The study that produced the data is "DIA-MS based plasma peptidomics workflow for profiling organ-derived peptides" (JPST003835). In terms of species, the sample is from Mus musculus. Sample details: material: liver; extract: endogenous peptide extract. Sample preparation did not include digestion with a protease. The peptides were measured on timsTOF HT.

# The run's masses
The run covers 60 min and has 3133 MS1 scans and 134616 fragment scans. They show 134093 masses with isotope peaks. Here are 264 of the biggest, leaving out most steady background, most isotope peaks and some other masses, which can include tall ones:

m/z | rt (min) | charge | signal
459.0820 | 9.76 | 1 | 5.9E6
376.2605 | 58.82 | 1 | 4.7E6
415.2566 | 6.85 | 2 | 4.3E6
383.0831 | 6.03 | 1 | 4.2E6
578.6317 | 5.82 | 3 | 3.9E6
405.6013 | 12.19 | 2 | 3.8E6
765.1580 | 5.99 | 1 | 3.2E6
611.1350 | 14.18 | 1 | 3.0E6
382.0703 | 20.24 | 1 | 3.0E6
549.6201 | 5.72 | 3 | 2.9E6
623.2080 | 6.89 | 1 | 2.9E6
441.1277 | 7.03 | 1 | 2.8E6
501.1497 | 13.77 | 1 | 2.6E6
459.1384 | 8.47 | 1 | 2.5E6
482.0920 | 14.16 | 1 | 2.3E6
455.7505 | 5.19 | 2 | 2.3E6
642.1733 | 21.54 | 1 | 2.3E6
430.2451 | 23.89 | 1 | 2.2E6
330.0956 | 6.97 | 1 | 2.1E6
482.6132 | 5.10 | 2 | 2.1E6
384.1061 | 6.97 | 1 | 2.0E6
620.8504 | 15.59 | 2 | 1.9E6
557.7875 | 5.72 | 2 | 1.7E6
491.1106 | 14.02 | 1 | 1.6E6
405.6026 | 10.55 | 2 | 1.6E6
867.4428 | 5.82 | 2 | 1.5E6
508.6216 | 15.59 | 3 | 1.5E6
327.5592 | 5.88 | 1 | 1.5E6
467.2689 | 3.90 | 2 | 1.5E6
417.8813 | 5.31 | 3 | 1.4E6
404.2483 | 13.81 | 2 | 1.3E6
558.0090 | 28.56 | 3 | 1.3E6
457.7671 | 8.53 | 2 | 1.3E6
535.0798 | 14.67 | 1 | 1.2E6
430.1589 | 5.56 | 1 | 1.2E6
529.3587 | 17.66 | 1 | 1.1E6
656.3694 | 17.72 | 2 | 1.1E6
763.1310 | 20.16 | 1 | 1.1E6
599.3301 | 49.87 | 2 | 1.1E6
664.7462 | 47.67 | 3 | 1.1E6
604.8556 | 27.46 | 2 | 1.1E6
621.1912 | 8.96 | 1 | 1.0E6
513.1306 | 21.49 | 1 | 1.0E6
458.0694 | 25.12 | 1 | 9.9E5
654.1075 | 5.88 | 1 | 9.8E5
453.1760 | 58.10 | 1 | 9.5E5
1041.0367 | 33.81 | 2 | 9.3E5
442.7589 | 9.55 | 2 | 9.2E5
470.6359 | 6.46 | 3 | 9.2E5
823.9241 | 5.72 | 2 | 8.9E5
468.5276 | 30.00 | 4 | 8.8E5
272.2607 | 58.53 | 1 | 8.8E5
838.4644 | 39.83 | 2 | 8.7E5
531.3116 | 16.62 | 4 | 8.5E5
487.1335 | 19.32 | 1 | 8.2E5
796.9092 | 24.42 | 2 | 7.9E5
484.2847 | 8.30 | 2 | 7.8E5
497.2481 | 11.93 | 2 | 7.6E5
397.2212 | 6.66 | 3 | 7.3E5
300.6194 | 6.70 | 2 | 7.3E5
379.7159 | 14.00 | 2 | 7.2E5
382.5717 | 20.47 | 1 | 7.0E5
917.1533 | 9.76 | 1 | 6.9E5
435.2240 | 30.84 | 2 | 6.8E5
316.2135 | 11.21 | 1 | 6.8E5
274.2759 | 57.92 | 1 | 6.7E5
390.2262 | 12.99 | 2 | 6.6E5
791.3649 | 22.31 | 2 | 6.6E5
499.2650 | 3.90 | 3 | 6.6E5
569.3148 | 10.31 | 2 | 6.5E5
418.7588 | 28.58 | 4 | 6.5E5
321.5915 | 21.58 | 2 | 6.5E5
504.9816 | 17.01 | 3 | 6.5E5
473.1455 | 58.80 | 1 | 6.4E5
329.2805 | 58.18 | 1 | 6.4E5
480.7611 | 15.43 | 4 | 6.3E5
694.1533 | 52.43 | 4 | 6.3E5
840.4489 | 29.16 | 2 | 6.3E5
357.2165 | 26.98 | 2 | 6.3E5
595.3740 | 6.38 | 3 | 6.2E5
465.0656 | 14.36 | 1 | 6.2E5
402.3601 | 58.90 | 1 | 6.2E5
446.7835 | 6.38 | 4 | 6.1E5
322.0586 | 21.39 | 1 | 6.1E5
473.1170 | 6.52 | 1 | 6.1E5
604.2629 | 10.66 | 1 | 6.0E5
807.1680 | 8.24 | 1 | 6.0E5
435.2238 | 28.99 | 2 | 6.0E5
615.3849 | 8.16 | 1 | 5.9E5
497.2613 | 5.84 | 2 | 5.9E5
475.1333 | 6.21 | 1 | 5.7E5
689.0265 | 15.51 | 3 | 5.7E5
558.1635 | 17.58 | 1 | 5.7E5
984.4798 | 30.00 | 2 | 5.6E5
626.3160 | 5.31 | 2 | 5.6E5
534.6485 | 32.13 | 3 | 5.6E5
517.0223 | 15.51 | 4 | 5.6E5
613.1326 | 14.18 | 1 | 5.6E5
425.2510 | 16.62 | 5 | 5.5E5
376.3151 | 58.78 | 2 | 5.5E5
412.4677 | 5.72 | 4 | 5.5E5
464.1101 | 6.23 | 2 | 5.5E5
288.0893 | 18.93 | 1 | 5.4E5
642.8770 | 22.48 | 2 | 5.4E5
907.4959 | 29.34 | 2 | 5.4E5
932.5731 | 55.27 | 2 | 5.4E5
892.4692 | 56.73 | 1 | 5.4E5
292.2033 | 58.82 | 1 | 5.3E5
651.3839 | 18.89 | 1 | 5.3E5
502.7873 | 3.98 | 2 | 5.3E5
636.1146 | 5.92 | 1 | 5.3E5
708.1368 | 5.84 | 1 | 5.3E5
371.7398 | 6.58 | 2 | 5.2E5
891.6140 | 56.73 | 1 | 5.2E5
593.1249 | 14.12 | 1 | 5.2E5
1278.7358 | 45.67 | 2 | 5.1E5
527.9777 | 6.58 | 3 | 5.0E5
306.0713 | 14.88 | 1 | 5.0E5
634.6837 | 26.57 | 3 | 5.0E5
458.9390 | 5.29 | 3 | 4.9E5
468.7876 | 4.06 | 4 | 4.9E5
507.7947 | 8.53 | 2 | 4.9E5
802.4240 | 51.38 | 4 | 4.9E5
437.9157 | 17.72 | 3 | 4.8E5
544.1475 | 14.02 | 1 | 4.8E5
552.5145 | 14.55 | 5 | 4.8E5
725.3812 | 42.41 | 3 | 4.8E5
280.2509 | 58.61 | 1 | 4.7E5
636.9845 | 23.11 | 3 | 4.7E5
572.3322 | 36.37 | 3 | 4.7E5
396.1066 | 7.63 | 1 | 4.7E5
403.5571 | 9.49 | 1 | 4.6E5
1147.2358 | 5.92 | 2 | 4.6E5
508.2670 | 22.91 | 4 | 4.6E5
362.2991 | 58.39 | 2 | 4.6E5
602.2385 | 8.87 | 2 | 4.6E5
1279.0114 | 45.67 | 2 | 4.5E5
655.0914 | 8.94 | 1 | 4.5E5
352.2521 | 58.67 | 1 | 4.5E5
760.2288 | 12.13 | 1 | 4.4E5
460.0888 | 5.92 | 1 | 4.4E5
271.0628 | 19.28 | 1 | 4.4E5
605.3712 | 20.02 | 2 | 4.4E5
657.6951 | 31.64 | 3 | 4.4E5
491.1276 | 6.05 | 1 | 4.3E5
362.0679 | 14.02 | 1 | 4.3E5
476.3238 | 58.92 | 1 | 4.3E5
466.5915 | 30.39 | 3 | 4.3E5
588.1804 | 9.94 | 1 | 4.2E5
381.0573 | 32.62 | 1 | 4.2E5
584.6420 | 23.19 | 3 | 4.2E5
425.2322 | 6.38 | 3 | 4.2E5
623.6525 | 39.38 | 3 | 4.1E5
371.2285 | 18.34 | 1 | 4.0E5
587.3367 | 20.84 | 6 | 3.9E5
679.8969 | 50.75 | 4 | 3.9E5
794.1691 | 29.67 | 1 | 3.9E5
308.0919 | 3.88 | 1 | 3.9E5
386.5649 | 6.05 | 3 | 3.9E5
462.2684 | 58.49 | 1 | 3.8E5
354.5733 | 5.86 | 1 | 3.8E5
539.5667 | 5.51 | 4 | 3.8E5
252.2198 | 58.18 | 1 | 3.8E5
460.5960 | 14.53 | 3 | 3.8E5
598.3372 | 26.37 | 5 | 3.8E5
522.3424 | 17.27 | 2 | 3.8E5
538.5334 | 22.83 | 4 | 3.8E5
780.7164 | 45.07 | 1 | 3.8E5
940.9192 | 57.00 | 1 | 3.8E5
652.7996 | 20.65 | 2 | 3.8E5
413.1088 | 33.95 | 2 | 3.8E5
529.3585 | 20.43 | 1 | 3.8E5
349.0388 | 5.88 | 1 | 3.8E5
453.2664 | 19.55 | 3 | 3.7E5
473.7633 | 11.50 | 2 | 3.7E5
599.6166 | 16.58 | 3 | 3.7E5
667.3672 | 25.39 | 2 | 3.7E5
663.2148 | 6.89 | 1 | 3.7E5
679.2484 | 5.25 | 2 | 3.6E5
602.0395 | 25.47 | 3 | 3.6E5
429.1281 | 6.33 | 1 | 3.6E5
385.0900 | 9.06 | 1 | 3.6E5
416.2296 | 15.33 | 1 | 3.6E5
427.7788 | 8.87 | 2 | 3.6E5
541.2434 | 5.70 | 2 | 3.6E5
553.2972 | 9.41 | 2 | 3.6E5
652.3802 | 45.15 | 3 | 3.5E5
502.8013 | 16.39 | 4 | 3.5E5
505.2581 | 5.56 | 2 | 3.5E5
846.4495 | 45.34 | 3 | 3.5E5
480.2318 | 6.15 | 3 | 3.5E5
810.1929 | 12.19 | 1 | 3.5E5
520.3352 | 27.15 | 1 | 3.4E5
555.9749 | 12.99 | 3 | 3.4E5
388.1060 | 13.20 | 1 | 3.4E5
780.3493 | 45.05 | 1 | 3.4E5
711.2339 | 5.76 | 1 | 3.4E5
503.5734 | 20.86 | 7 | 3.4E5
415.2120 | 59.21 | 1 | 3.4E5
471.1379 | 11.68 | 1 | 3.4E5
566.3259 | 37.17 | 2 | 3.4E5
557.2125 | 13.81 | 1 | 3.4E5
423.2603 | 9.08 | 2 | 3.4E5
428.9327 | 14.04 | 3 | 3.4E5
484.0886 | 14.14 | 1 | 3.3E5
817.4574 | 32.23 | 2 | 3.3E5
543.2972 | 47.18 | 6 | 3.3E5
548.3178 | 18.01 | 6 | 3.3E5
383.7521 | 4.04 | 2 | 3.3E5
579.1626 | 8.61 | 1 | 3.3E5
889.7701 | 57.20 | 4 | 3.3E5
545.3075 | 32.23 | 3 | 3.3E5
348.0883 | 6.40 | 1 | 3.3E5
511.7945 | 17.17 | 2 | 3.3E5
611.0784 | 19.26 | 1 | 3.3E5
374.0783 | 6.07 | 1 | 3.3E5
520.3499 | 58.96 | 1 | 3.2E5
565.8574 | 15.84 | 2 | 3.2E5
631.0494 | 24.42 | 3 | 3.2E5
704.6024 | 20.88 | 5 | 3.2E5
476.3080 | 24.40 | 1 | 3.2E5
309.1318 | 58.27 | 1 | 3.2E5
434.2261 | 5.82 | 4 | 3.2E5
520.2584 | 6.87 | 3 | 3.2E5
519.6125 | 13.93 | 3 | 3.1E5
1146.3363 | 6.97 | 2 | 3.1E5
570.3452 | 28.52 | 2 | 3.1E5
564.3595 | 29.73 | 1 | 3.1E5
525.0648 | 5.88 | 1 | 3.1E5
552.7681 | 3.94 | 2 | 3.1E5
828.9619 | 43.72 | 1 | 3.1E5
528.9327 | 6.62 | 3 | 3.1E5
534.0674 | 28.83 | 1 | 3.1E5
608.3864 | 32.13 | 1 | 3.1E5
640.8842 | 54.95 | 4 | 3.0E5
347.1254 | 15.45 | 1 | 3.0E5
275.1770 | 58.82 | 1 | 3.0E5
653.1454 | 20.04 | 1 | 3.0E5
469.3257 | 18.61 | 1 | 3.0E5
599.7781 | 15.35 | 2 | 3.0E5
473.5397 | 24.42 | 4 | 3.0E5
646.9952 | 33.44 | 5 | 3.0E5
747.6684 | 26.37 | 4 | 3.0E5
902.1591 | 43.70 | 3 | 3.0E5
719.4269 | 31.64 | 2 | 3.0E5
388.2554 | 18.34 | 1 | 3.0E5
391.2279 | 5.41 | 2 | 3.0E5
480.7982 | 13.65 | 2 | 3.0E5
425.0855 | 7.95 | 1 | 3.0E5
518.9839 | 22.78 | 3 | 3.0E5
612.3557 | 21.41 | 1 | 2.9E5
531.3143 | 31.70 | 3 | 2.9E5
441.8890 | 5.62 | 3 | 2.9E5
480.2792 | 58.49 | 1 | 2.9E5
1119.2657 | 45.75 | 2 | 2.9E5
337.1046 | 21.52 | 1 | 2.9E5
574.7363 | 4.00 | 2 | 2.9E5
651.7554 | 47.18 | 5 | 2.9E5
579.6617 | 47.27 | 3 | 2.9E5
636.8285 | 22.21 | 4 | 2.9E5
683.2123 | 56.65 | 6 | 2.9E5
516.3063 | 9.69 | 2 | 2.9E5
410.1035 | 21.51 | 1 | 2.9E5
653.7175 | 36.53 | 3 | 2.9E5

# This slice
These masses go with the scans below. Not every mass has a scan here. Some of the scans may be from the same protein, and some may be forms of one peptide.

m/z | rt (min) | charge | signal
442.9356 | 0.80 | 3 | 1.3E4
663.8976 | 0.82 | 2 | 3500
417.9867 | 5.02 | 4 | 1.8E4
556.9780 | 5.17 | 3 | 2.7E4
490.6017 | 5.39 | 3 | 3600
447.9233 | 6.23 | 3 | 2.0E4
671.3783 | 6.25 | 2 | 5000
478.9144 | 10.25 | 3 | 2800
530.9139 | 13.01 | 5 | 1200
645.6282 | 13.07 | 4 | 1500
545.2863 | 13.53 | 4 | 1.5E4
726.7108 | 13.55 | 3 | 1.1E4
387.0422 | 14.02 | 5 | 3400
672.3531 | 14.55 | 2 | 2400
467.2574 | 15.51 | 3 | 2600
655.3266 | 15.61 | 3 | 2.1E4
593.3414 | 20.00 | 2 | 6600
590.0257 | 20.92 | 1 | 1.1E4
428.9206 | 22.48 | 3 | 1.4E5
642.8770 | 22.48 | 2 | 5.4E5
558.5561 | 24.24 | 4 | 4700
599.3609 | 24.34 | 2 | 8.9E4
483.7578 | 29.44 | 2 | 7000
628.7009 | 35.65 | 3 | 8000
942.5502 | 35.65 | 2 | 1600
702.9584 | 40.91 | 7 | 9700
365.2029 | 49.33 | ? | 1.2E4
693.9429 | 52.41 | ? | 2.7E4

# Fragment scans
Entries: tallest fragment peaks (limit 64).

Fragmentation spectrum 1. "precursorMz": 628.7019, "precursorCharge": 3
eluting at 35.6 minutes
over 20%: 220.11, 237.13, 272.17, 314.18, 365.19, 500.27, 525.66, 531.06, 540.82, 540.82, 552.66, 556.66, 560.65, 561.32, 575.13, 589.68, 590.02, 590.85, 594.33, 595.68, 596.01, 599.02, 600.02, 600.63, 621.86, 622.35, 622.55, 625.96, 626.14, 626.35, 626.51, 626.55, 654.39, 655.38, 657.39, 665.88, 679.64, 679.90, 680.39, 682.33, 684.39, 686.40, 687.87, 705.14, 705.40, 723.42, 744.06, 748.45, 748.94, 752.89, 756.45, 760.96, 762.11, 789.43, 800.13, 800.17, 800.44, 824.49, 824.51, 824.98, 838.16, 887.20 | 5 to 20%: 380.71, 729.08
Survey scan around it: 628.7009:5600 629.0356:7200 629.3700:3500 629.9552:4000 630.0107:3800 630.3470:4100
Proposed peptides:
- VHQVLYRALVSTKWLA	90%
Assignments: {"596.01": "y15^3+ iso1", "595.68": "y15^3+", "824.49": "y14^2+", "365.19": "b3", "237.13": "b2", "748.94": "b13^2+ iso1", "705.40": "y6", "684.39": "b12^2+", "654.39": "y11^2+", "748.45": "b13^2+", "540.82": "b9^2+"}

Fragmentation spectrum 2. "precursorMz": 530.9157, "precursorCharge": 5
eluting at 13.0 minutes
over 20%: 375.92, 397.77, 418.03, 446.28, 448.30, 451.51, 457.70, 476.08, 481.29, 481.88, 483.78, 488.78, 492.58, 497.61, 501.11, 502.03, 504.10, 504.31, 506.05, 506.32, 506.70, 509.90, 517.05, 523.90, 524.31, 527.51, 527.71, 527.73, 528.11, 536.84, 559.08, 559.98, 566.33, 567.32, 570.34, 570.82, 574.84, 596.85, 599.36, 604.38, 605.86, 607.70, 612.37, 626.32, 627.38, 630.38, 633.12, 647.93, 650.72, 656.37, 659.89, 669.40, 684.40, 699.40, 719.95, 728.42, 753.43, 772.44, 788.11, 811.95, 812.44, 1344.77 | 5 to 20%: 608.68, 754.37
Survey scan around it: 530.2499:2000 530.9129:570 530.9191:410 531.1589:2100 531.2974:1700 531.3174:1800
Proposed peptides:
- QKQKEEQKKLEELKAKAAGKGPLA	60%
- other	40%
Assignments: {"527.51": "prec-17^5+", "684.40": "y8", "699.40": "b11^2+", "812.44": "b13-17^2+ iso1", "506.32": "y11^2+", "527.71": "prec-17^5+ iso1", "627.38": "y13^2+", "811.95": "b13-17^2+", "656.37": "b16^3+", "754.37": "b6-17"}

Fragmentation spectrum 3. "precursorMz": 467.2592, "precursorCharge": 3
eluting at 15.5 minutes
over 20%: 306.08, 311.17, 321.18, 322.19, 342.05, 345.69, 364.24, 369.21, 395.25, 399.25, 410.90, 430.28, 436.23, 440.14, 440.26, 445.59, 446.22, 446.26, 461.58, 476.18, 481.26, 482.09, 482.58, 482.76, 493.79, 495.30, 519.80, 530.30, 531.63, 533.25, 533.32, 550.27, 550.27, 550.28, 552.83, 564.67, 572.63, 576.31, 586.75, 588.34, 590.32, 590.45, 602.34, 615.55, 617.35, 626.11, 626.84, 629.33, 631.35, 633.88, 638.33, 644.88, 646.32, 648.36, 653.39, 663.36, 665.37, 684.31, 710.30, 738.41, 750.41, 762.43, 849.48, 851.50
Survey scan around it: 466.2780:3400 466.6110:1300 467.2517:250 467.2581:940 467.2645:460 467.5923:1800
Proposed peptides:
- GHRTVSVLNGGFR	90%
Assignments: {"550.27": "y5", "461.58": "prec-17^3+", "849.48": "y8", "369.21": "b7^2+", "322.19": "y2", "663.36": "y6", "646.32": "y6-17", "436.23": "y4", "638.33": "b6", "533.25": "y5-17", "762.43": "y7"}

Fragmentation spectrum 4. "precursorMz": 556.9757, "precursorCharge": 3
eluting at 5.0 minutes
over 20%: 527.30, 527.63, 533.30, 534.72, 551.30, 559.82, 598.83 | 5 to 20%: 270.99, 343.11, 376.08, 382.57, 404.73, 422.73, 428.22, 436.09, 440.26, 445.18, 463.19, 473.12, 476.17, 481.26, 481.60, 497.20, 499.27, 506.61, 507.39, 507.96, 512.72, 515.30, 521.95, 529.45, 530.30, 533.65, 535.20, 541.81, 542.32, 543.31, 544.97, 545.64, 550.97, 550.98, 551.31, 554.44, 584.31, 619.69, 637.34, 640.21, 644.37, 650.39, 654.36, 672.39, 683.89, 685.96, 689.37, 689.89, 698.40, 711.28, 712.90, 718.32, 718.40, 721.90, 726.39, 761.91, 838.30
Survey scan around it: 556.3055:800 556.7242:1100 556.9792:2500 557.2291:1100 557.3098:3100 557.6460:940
Proposed peptides:
- RAPPETRVSQGKSGKA	90%
Assignments: {"551.30": "b5", "559.82": "y11^2+", "550.97": "prec-18^3+", "654.36": "b12^2+", "689.37": "b13-17^2+", "530.30": "y6-17", "726.39": "b14^2+", "481.60": "y14^3+ iso1", "481.26": "y14^3+", "422.73": "y9-17^2+", "404.73": "b7^2+"}

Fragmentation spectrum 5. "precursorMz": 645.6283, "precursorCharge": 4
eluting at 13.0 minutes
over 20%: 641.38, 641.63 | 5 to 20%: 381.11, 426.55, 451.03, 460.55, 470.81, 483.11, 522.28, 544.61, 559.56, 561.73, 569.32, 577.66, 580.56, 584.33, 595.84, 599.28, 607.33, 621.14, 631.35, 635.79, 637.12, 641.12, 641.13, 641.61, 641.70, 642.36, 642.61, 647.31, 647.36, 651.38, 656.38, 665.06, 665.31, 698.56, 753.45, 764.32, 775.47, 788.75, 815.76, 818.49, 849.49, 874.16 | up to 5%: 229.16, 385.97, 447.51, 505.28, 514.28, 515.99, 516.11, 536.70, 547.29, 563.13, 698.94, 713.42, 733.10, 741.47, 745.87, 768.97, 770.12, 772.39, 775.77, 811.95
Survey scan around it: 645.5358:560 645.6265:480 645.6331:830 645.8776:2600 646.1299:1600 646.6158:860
Proposed peptides:
- QKQKEEQKKLEELKAKAAGKGPL	90%
Assignments: {"641.38": "prec-17^4+", "641.63": "prec-17^4+ iso1", "656.38": "y13^2+", "569.32": "b9-18^2+", "641.12": "prec-18^4+", "642.36": "b5", "470.81": "y10^2+", "514.28": "b8^2+", "741.47": "y8", "811.95": "b13-17^2+", "229.16": "y2", "505.28": "b8-18^2+"}

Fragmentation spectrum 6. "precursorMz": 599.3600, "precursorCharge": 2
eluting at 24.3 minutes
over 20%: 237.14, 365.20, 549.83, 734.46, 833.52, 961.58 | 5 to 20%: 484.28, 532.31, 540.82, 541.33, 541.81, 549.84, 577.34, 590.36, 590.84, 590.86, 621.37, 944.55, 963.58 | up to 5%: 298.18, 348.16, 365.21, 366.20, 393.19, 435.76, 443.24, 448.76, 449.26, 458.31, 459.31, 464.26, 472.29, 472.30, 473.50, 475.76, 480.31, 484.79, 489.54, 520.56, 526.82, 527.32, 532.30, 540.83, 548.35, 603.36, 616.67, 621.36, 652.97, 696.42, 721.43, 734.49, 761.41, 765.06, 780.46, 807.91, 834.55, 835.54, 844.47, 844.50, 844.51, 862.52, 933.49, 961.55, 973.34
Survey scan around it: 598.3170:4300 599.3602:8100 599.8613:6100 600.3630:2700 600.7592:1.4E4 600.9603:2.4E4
Against scan 1, the neutral mass is about 686.38 Da lighter. Recurring here: that scan's b2, b3 and b9^2+.
Proposed peptides:
- VHQVLYRALV	99%
Assignments: {"961.58": "y8", "549.83": "y9^2+", "833.52": "y7", "734.46": "y6", "365.20": "b3", "237.14": "b2", "621.37": "y5", "540.82": "b9^2+", "590.84": "prec-17^2+", "532.31": "b9-17^2+", "590.86": "prec-18^2+ iso1", "944.55": "y8-17", "484.28": "b8^2+", "577.34": "b5", "590.36": "prec-18^2+", "464.26": "b4", "458.31": "y4", "475.76": "b8-17^2+", "348.16": "b3-17", "448.76": "b7^2+"}

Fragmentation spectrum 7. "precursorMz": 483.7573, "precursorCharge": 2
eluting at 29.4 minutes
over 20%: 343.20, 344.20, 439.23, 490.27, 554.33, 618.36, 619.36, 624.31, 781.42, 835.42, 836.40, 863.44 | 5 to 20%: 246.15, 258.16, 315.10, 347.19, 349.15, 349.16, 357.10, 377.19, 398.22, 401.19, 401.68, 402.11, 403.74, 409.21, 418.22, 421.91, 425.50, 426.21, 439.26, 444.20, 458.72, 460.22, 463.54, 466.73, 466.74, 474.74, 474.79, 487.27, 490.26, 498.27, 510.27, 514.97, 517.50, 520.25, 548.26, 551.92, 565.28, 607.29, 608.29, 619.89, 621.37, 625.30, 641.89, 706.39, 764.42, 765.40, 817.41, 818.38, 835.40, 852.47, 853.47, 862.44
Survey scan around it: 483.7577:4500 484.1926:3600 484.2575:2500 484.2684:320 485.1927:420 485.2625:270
Proposed peptides:
- NAYKFPNL	99%
Assignments: {"781.42": "y6", "624.31": "b5", "490.27": "y4", "618.36": "y5", "343.20": "y3", "439.23": "int. YKF", "835.42": "y7-17", "510.27": "int. AYKF", "487.27": "int. KFPN", "817.41": "b7-18", "818.38": "b7-17", "418.22": "y7-17^2+", "460.22": "b4-17", "835.40": "b7", "474.74": "prec-18^2+", "349.15": "b3", "246.15": "y2", "607.29": "b5-17", "852.47": "y7"}

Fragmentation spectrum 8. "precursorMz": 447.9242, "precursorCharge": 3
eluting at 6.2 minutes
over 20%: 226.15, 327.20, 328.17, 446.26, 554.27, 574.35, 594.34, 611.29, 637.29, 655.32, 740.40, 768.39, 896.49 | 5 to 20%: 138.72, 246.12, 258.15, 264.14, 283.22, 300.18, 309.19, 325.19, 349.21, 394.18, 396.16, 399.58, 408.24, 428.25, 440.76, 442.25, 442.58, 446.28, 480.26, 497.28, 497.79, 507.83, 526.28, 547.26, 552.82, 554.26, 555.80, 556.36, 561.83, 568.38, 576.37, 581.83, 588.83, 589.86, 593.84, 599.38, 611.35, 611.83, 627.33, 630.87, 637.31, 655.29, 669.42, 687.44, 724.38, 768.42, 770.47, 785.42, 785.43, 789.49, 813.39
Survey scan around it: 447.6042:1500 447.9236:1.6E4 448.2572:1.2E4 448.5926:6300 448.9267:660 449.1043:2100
Proposed peptides:
- GRNPETLKPKTT	99%
Assignments: {"328.17": "b3", "554.27": "b5", "768.39": "b7", "655.32": "b6", "896.49": "b8", "446.26": "y4", "740.40": "a7", "226.15": "int. KP", "574.35": "y5", "627.33": "a6", "637.31": "b6-18", "687.44": "y6", "428.25": "y4-18", "497.28": "b9^2+", "349.21": "y3", "300.18": "a3", "770.47": "y7-18", "552.82": "b10-17^2+", "526.28": "a5", "442.25": "prec-17^3+", "669.42": "y6-18"}

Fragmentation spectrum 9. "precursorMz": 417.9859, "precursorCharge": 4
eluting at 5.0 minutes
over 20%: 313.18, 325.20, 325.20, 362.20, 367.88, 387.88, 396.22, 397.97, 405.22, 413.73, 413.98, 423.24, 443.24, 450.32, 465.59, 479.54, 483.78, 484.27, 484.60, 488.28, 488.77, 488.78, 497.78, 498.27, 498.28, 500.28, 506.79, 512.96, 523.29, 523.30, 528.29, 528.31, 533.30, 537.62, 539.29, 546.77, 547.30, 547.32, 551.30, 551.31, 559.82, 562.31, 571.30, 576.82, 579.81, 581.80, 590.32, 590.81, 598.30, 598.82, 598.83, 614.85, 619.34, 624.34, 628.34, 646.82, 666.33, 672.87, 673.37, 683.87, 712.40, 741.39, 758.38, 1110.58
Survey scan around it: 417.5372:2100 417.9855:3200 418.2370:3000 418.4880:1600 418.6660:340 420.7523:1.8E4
Proposed peptides:
- RAPPETRVSQGKSGKA	99%
Assignments: {"551.30": "b5", "559.82": "y11^2+", "497.78": "b9^2+", "590.32": "b11^2+", "523.30": "a5", "547.32": "y6", "362.20": "y4", "413.73": "prec-17^4+", "712.40": "y14-18^2+", "405.22": "b4-17", "581.80": "b11-17^2+", "413.98": "prec-17^4+ iso1", "672.87": "y13^2+", "488.77": "b9-18^2+", "465.59": "b13^3+", "484.60": "b14^3+", "624.34": "y12^2+", "325.20": "b3", "500.28": "y10-18^2+"}

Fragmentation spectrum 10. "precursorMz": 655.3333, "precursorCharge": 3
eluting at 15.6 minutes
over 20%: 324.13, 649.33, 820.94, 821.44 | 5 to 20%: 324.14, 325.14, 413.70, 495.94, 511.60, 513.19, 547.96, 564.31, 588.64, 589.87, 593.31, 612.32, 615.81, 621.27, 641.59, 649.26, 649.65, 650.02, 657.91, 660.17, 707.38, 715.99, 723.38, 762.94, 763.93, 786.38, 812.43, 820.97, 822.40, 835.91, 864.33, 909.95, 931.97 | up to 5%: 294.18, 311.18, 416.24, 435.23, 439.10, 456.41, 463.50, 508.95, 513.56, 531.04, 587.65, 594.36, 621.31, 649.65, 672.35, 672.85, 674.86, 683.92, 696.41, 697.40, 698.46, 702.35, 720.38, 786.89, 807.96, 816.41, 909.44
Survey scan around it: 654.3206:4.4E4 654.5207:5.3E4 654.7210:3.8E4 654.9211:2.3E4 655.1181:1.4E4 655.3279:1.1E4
Proposed peptides:
- EGHPVTSEPSRPEPAVFK	90%
Assignments: {"821.44": "y15^2+ iso1", "820.94": "y15^2+", "649.33": "prec-18^3+", "324.13": "b3", "593.31": "y16^3+", "812.43": "y15-17^2+", "564.31": "y10^2+", "612.32": "y17^3+", "649.65": "prec-17^3+", "835.91": "b16^2+", "786.38": "b15^2+", "672.85": "y12^2+ iso1", "909.44": "b17^2+", "621.31": "b6", "294.18": "y2", "672.35": "y12^2+"}

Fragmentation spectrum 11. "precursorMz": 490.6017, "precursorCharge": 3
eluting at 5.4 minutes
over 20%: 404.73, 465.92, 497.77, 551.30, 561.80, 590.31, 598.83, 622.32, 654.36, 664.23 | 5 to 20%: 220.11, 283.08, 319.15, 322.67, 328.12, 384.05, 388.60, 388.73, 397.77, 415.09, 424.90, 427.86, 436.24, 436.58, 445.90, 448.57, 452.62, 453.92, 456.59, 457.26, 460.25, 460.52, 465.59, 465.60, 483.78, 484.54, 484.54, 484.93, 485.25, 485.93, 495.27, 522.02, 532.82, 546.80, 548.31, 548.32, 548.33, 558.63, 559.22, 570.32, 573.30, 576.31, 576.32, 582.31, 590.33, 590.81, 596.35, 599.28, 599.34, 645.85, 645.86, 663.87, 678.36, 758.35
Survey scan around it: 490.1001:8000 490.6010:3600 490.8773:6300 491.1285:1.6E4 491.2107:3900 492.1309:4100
Against scan 4, the neutral mass is about 199.12 Da lighter. Shared peaks include scan 4's b5, b7^2+ and b12^2+. Shifted by that mass, divided by the ion's charge: scan 4's y11^2+ to 460.25 (y9^2+ here).
Proposed peptides:
- RAPPETRVSQGKSG	99%
Assignments: {"654.36": "b12^2+", "590.31": "b11^2+", "561.80": "b10^2+", "551.30": "b5", "497.77": "b9^2+", "404.73": "b7^2+", "460.25": "y9^2+", "484.93": "prec-17^3+", "645.85": "b12-17^2+", "573.30": "y11^2+", "322.67": "y7-18^2+"}

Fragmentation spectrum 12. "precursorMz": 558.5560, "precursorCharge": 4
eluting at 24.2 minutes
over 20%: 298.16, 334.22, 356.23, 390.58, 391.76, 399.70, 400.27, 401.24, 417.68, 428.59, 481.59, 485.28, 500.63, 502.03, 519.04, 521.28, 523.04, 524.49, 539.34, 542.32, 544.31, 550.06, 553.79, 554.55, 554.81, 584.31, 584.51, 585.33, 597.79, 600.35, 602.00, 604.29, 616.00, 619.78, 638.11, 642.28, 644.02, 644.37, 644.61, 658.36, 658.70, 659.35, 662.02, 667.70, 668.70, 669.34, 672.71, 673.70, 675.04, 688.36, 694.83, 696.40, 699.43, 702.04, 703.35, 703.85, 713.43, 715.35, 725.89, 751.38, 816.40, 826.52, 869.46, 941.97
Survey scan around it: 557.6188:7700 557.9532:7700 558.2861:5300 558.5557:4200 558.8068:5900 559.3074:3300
Proposed peptides:
- KSRDLLISTSWKTMRQSPP	90%
Assignments: {"703.85": "y12^2+ iso1", "673.70": "b17^3+", "696.40": "b6-17", "703.35": "y12^2+", "584.31": "y5", "816.40": "y7", "602.00": "b15^3+", "715.35": "y6", "713.43": "b6", "826.52": "b7", "600.35": "b5", "694.83": "y12-17^2+", "542.32": "b10-18^2+", "751.38": "y13-17^2+", "399.70": "y7-18^2+"}

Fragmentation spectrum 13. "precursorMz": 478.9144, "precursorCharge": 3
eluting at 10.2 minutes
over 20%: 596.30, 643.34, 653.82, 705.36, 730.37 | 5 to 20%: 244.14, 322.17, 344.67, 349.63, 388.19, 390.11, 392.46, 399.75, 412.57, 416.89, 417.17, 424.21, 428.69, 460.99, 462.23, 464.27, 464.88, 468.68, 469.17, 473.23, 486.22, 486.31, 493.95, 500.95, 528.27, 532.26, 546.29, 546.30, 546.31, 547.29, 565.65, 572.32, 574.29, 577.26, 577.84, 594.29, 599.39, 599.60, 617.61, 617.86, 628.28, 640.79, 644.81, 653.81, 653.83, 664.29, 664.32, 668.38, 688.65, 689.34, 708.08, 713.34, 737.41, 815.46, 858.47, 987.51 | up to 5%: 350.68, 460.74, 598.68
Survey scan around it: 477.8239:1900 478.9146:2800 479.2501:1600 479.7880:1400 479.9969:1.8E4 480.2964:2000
Proposed peptides:
- KDGFEKSPEELR	99%
Assignments: {"643.34": "y5", "730.37": "y6", "705.36": "b6", "653.82": "y11^2+", "596.30": "y10^2+", "322.17": "y5^2+", "546.29": "y4", "644.81": "y11-18^2+", "473.23": "prec-17^3+", "528.27": "y4-18", "858.47": "y7", "577.26": "b5", "987.51": "y8", "388.19": "b7-17^2+", "344.67": "b6-17^2+", "713.34": "y6-17"}

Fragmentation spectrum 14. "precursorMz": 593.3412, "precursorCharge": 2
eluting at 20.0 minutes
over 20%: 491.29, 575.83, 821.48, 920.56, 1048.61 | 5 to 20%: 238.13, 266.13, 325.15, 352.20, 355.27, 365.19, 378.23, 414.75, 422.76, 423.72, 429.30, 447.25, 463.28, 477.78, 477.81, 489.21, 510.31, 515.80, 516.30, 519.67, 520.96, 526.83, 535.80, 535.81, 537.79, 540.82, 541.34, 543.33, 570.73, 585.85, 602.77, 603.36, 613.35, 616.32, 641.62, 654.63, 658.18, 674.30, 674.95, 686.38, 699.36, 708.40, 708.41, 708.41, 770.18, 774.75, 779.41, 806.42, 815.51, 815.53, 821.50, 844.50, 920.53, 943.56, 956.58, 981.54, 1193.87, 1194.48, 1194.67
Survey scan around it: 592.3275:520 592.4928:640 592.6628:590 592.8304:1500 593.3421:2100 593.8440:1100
Proposed peptides:
- HQVLYRALVS	99%
Assignments: {"920.56": "y8", "1048.61": "y9", "491.29": "b8^2+", "821.48": "y7", "365.19": "b3", "540.82": "b9^2+", "266.13": "b2", "238.13": "a2", "516.30": "y9-17^2+", "708.41": "y6"}

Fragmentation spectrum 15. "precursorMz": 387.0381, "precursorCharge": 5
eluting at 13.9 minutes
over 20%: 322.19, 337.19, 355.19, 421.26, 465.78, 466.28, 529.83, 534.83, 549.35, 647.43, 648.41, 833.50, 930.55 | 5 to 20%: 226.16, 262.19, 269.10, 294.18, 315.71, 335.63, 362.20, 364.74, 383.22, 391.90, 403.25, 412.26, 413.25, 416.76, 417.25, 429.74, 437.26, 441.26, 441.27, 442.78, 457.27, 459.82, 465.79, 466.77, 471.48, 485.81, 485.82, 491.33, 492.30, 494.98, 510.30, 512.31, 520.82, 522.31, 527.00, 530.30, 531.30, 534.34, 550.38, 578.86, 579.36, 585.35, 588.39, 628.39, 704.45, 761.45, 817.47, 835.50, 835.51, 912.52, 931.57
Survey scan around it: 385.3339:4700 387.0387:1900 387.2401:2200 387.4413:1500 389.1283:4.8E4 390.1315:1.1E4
Proposed peptides:
- [+42.0106]-SKPPPKPVKPGQVKVFR	99%
Assignments: {"930.55": "y8", "421.26": "y3", "549.35": "y4", "833.50": "y7", "648.41": "y5", "337.19": "b3-18", "647.43": "int. PPKPVK", "529.83": "y9^2+", "322.19": "y2", "465.78": "y8^2+", "510.30": "int. PGQVK", "457.27": "y8-17^2+", "417.25": "y7^2+", "579.36": "y10^2+", "437.26": "b8^2+", "531.30": "b5-18", "413.25": "int. GQVK", "492.30": "b9-18^2+", "550.38": "int. PKPVK"}

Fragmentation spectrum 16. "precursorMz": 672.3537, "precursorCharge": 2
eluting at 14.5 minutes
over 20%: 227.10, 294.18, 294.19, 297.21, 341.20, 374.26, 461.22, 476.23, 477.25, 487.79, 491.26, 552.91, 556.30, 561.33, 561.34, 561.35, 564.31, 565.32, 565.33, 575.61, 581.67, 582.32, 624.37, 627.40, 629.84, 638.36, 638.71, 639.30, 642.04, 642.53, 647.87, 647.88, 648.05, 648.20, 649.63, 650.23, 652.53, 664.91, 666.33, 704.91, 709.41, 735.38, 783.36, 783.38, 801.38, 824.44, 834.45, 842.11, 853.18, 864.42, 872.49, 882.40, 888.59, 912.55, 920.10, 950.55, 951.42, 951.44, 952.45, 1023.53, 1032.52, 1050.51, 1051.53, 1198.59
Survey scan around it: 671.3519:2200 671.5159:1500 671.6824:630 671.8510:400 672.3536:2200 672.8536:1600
Relative to scan 10, this peptide measures about 620.29 Da lighter. The peaks in common include that scan's y2 and y10^2+. Moved by the same mass, divided by the ion's charge: scan 10's b15^2+ to 476.23 (b9^2+ here).
Proposed peptides:
- SEPSRPEPAVFK	90%
Assignments: {"783.36": "b7", "1050.51": "b10", "564.31": "y10^2+", "294.18": "y2", "476.23": "b9^2+", "951.44": "b9", "1032.52": "b10-18", "561.34": "y5"}

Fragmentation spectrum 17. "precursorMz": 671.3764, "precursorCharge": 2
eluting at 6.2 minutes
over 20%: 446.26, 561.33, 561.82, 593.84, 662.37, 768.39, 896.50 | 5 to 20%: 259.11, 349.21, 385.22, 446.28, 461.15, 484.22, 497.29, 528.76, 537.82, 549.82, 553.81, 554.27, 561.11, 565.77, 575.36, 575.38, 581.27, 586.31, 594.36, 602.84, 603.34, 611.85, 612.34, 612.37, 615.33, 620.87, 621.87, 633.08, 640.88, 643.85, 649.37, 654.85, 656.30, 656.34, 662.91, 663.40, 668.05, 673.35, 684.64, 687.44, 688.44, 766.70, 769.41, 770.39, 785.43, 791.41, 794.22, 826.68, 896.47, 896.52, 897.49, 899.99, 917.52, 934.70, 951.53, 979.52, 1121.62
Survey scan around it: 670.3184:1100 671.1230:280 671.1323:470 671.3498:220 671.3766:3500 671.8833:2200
Same neutral mass as scan 8, at another charge and at about the same time. Recurring here: scan 8's b5, b7, b8, y3, y4 and y6.
Proposed peptides:
- GRNPETLKPKTT	99%
Assignments: {"896.50": "b8", "446.26": "y4", "662.37": "prec-18^2+", "561.82": "b10^2+ iso1", "561.33": "b10^2+", "768.39": "b7", "611.85": "b11^2+", "603.34": "b11-17^2+", "554.27": "b5", "602.84": "b11-18^2+", "917.52": "y8", "349.21": "y3", "687.44": "y6", "1121.62": "b10"}

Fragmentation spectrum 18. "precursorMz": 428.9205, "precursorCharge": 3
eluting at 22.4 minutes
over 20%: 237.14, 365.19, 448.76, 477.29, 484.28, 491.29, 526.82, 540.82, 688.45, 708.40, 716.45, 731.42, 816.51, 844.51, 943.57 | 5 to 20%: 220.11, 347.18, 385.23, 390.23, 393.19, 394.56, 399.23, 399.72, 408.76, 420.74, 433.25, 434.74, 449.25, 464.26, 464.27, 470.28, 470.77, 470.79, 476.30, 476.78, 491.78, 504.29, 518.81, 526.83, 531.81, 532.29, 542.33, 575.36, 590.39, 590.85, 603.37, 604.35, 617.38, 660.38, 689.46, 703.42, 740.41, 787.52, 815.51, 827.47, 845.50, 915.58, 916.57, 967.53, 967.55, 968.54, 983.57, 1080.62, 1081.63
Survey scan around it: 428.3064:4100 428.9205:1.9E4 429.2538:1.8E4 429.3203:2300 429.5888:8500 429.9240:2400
Compared with scan 6, this peptide measures about 87.03 Da heavier. The peaks in common include that scan's b2, b3, b4, b7^2+, b8^2+ and b9^2+. Moved by the same mass: that scan's y5 to 708.40 (y6 here).
Proposed peptides:
- VHQVLYRALVS	99%
Assignments: {"484.28": "b8^2+", "540.82": "b9^2+", "365.19": "b3", "448.76": "b7^2+", "237.14": "b2", "708.40": "y6", "504.29": "int. LYRA", "1081.63": "b9 iso1", "740.41": "b6", "1080.62": "b9", "531.81": "b9-18^2+", "464.26": "b4", "967.55": "b8", "433.25": "int. LYR", "347.18": "b3-18"}

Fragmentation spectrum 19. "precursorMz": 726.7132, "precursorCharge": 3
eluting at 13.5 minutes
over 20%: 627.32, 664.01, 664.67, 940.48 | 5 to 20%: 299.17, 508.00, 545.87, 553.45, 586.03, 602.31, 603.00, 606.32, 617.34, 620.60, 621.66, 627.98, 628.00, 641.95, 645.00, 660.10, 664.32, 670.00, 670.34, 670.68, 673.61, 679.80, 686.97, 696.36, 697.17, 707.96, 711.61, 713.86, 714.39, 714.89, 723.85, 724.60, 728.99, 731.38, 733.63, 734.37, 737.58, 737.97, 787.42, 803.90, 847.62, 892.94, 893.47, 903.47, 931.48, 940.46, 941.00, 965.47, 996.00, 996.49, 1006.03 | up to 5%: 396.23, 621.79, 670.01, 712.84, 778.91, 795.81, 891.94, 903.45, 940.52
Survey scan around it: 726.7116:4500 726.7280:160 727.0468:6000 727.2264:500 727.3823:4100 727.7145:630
Proposed peptides:
- AVQPPEEGPSRKDGNKVDVVG	90%
Assignments: {"940.48": "y18^2+", "627.32": "y18^3+", "299.17": "b3", "996.00": "y19-17^2+", "714.89": "y14^2+ iso1", "931.48": "y18-18^2+", "714.39": "y14^2+", "787.42": "y8", "696.36": "b13^2+", "670.01": "y19^3+", "396.23": "b4", "891.94": "y17^2+", "778.91": "y15^2+"}

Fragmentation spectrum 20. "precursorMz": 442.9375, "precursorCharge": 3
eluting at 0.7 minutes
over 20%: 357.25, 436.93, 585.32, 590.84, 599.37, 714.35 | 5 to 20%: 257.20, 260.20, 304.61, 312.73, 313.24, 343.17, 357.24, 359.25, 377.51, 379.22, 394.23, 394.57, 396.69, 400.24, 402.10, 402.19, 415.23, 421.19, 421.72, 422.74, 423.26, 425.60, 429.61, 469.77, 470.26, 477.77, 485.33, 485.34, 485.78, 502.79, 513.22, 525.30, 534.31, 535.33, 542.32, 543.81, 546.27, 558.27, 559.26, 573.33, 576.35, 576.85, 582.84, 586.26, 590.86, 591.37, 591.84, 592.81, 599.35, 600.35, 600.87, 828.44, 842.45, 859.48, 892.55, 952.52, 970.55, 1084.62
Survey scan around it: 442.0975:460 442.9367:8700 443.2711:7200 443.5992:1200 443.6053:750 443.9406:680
Proposed peptides:
- [+42.0106]-SGREGGKKKPLK	99%
Assignments: {"590.84": "b11^2+", "436.93": "prec-18^3+", "714.35": "b7", "357.25": "y3", "599.37": "y11^2+", "485.78": "b9^2+", "842.45": "b8", "970.55": "b9", "485.34": "y4", "586.26": "b6", "343.17": "b3", "952.52": "b9-18", "590.86": "y11-17^2+", "421.72": "b8^2+", "257.20": "int. KK", "525.30": "b10-18^2+", "534.31": "b10^2+"}

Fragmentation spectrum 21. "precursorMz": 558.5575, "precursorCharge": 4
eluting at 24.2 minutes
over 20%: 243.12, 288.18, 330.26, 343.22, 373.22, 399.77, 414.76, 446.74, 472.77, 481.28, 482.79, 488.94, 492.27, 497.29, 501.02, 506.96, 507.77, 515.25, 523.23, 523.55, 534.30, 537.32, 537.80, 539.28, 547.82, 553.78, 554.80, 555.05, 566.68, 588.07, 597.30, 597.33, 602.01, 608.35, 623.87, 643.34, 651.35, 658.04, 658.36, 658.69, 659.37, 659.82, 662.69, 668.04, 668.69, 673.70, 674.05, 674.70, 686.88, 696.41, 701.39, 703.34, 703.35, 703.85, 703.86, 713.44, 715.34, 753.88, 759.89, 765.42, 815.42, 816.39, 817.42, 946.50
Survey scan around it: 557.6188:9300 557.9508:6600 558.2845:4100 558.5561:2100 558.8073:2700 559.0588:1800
Same precursor as scan 12 and at about the same time. Shared peaks include scan 12's b6, b15^3+, b17^3+, y6, y7 and y12^2+.
Proposed peptides:
- KSRDLLISTSWKTMRQSPP	90%
Assignments: {"713.44": "b6", "703.86": "y12^2+ iso1", "759.89": "y13^2+", "602.01": "b15^3+", "703.35": "y12^2+", "673.70": "b17^3+", "696.41": "b6-17", "816.39": "y7", "659.82": "y11^2+", "715.34": "y6"}

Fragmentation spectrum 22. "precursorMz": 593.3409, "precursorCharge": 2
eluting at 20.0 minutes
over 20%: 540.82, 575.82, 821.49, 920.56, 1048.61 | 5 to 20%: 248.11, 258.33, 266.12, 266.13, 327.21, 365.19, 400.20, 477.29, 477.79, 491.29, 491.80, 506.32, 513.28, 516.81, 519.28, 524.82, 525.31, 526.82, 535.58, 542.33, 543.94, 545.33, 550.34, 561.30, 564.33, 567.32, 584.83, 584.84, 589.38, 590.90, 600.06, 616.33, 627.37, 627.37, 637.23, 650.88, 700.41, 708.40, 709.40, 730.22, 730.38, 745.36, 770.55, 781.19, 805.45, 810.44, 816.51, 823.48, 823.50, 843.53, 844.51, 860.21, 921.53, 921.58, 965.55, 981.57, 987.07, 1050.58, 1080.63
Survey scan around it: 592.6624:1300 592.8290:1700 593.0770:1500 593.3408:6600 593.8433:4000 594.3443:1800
Same precursor as scan 14 and at about the same time. The peaks in common include that scan's b2, b3, b8^2+, b9^2+, y6, y7, y8 and y9.
Proposed peptides:
- HQVLYRALVS	99%
Assignments: {"920.56": "y8", "821.49": "y7", "1048.61": "y9", "540.82": "b9^2+", "491.29": "b8^2+", "248.11": "b2-18", "365.19": "b3", "708.40": "y6", "545.33": "y5", "266.12": "b2", "981.57": "b8", "524.82": "y9^2+", "584.83": "prec-17^2+", "1080.63": "b9"}

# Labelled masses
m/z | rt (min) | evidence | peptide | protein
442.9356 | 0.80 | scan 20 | [+42.0106]-SGREGGKKKPLK | Tma7
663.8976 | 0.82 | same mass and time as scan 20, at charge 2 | [+42.0106]-SGREGGKKKPLK | Tma7
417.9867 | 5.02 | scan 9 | RAPPETRVSQGKSGKA | Tst
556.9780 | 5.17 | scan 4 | RAPPETRVSQGKSGKA | Tst
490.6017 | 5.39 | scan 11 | RAPPETRVSQGKSG | Tst
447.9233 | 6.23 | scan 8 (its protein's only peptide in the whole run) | GRNPETLKPKTT | Cox16 (rests on one peptide)
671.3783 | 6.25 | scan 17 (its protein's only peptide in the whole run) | GRNPETLKPKTT | Cox16 (rests on one peptide)
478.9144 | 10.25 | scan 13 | KDGFEKSPEELR | Tst
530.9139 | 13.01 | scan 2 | QKQKEEQKKLEELKAKAAGKGPLA (uncertain) | Tma7, if the peptide is right
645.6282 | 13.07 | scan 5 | QKQKEEQKKLEELKAKAAGKGPL | Tma7
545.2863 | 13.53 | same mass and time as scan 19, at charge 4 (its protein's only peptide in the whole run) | AVQPPEEGPSRKDGNKVDVVG | Eif4b (rests on one peptide)
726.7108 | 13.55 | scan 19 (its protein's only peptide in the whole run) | AVQPPEEGPSRKDGNKVDVVG | Eif4b (rests on one peptide)
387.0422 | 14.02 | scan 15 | [+42.0106]-SKPPPKPVKPGQVKVFR | Ostf1
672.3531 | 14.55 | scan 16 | SEPSRPEPAVFK | Tst
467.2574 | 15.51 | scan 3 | GHRTVSVLNGGFR | Tst
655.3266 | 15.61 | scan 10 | EGHPVTSEPSRPEPAVFK | Tst
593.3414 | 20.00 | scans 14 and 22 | HQVLYRALVS | Tst
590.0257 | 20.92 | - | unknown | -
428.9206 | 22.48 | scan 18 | VHQVLYRALVS | Tst
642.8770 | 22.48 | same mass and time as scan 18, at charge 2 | VHQVLYRALVS | Tst
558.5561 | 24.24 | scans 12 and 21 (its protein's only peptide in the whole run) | KSRDLLISTSWKTMRQSPP | Aifm2 (rests on one peptide)
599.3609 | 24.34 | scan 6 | VHQVLYRALV | Tst
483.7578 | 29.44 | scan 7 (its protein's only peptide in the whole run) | NAYKFPNL | Aox1 (rests on one peptide)
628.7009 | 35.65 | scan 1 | VHQVLYRALVSTKWLA | Tst
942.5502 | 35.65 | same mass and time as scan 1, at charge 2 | VHQVLYRALVSTKWLA | Tst
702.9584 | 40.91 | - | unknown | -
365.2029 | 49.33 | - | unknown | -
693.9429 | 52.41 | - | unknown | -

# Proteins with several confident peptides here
- Scans 1, 3, 4, 6, 9, 10, 11, 13, 14, 16, 18 and 22: 10 peptides of Thiosulfate sulfurtransferase (Tst, P52196). These scans cover residues 2-17, 120-132, 137-154, 219-230 and 282-297 of its 297 residues.
- Scans 5 and 20: 2 peptides of Translation machinery-associated protein 7 (Tma7, Q8K003). These scans cover residues 2-13 and 31-53 of its 64 residues. Scan 2 may belong here too.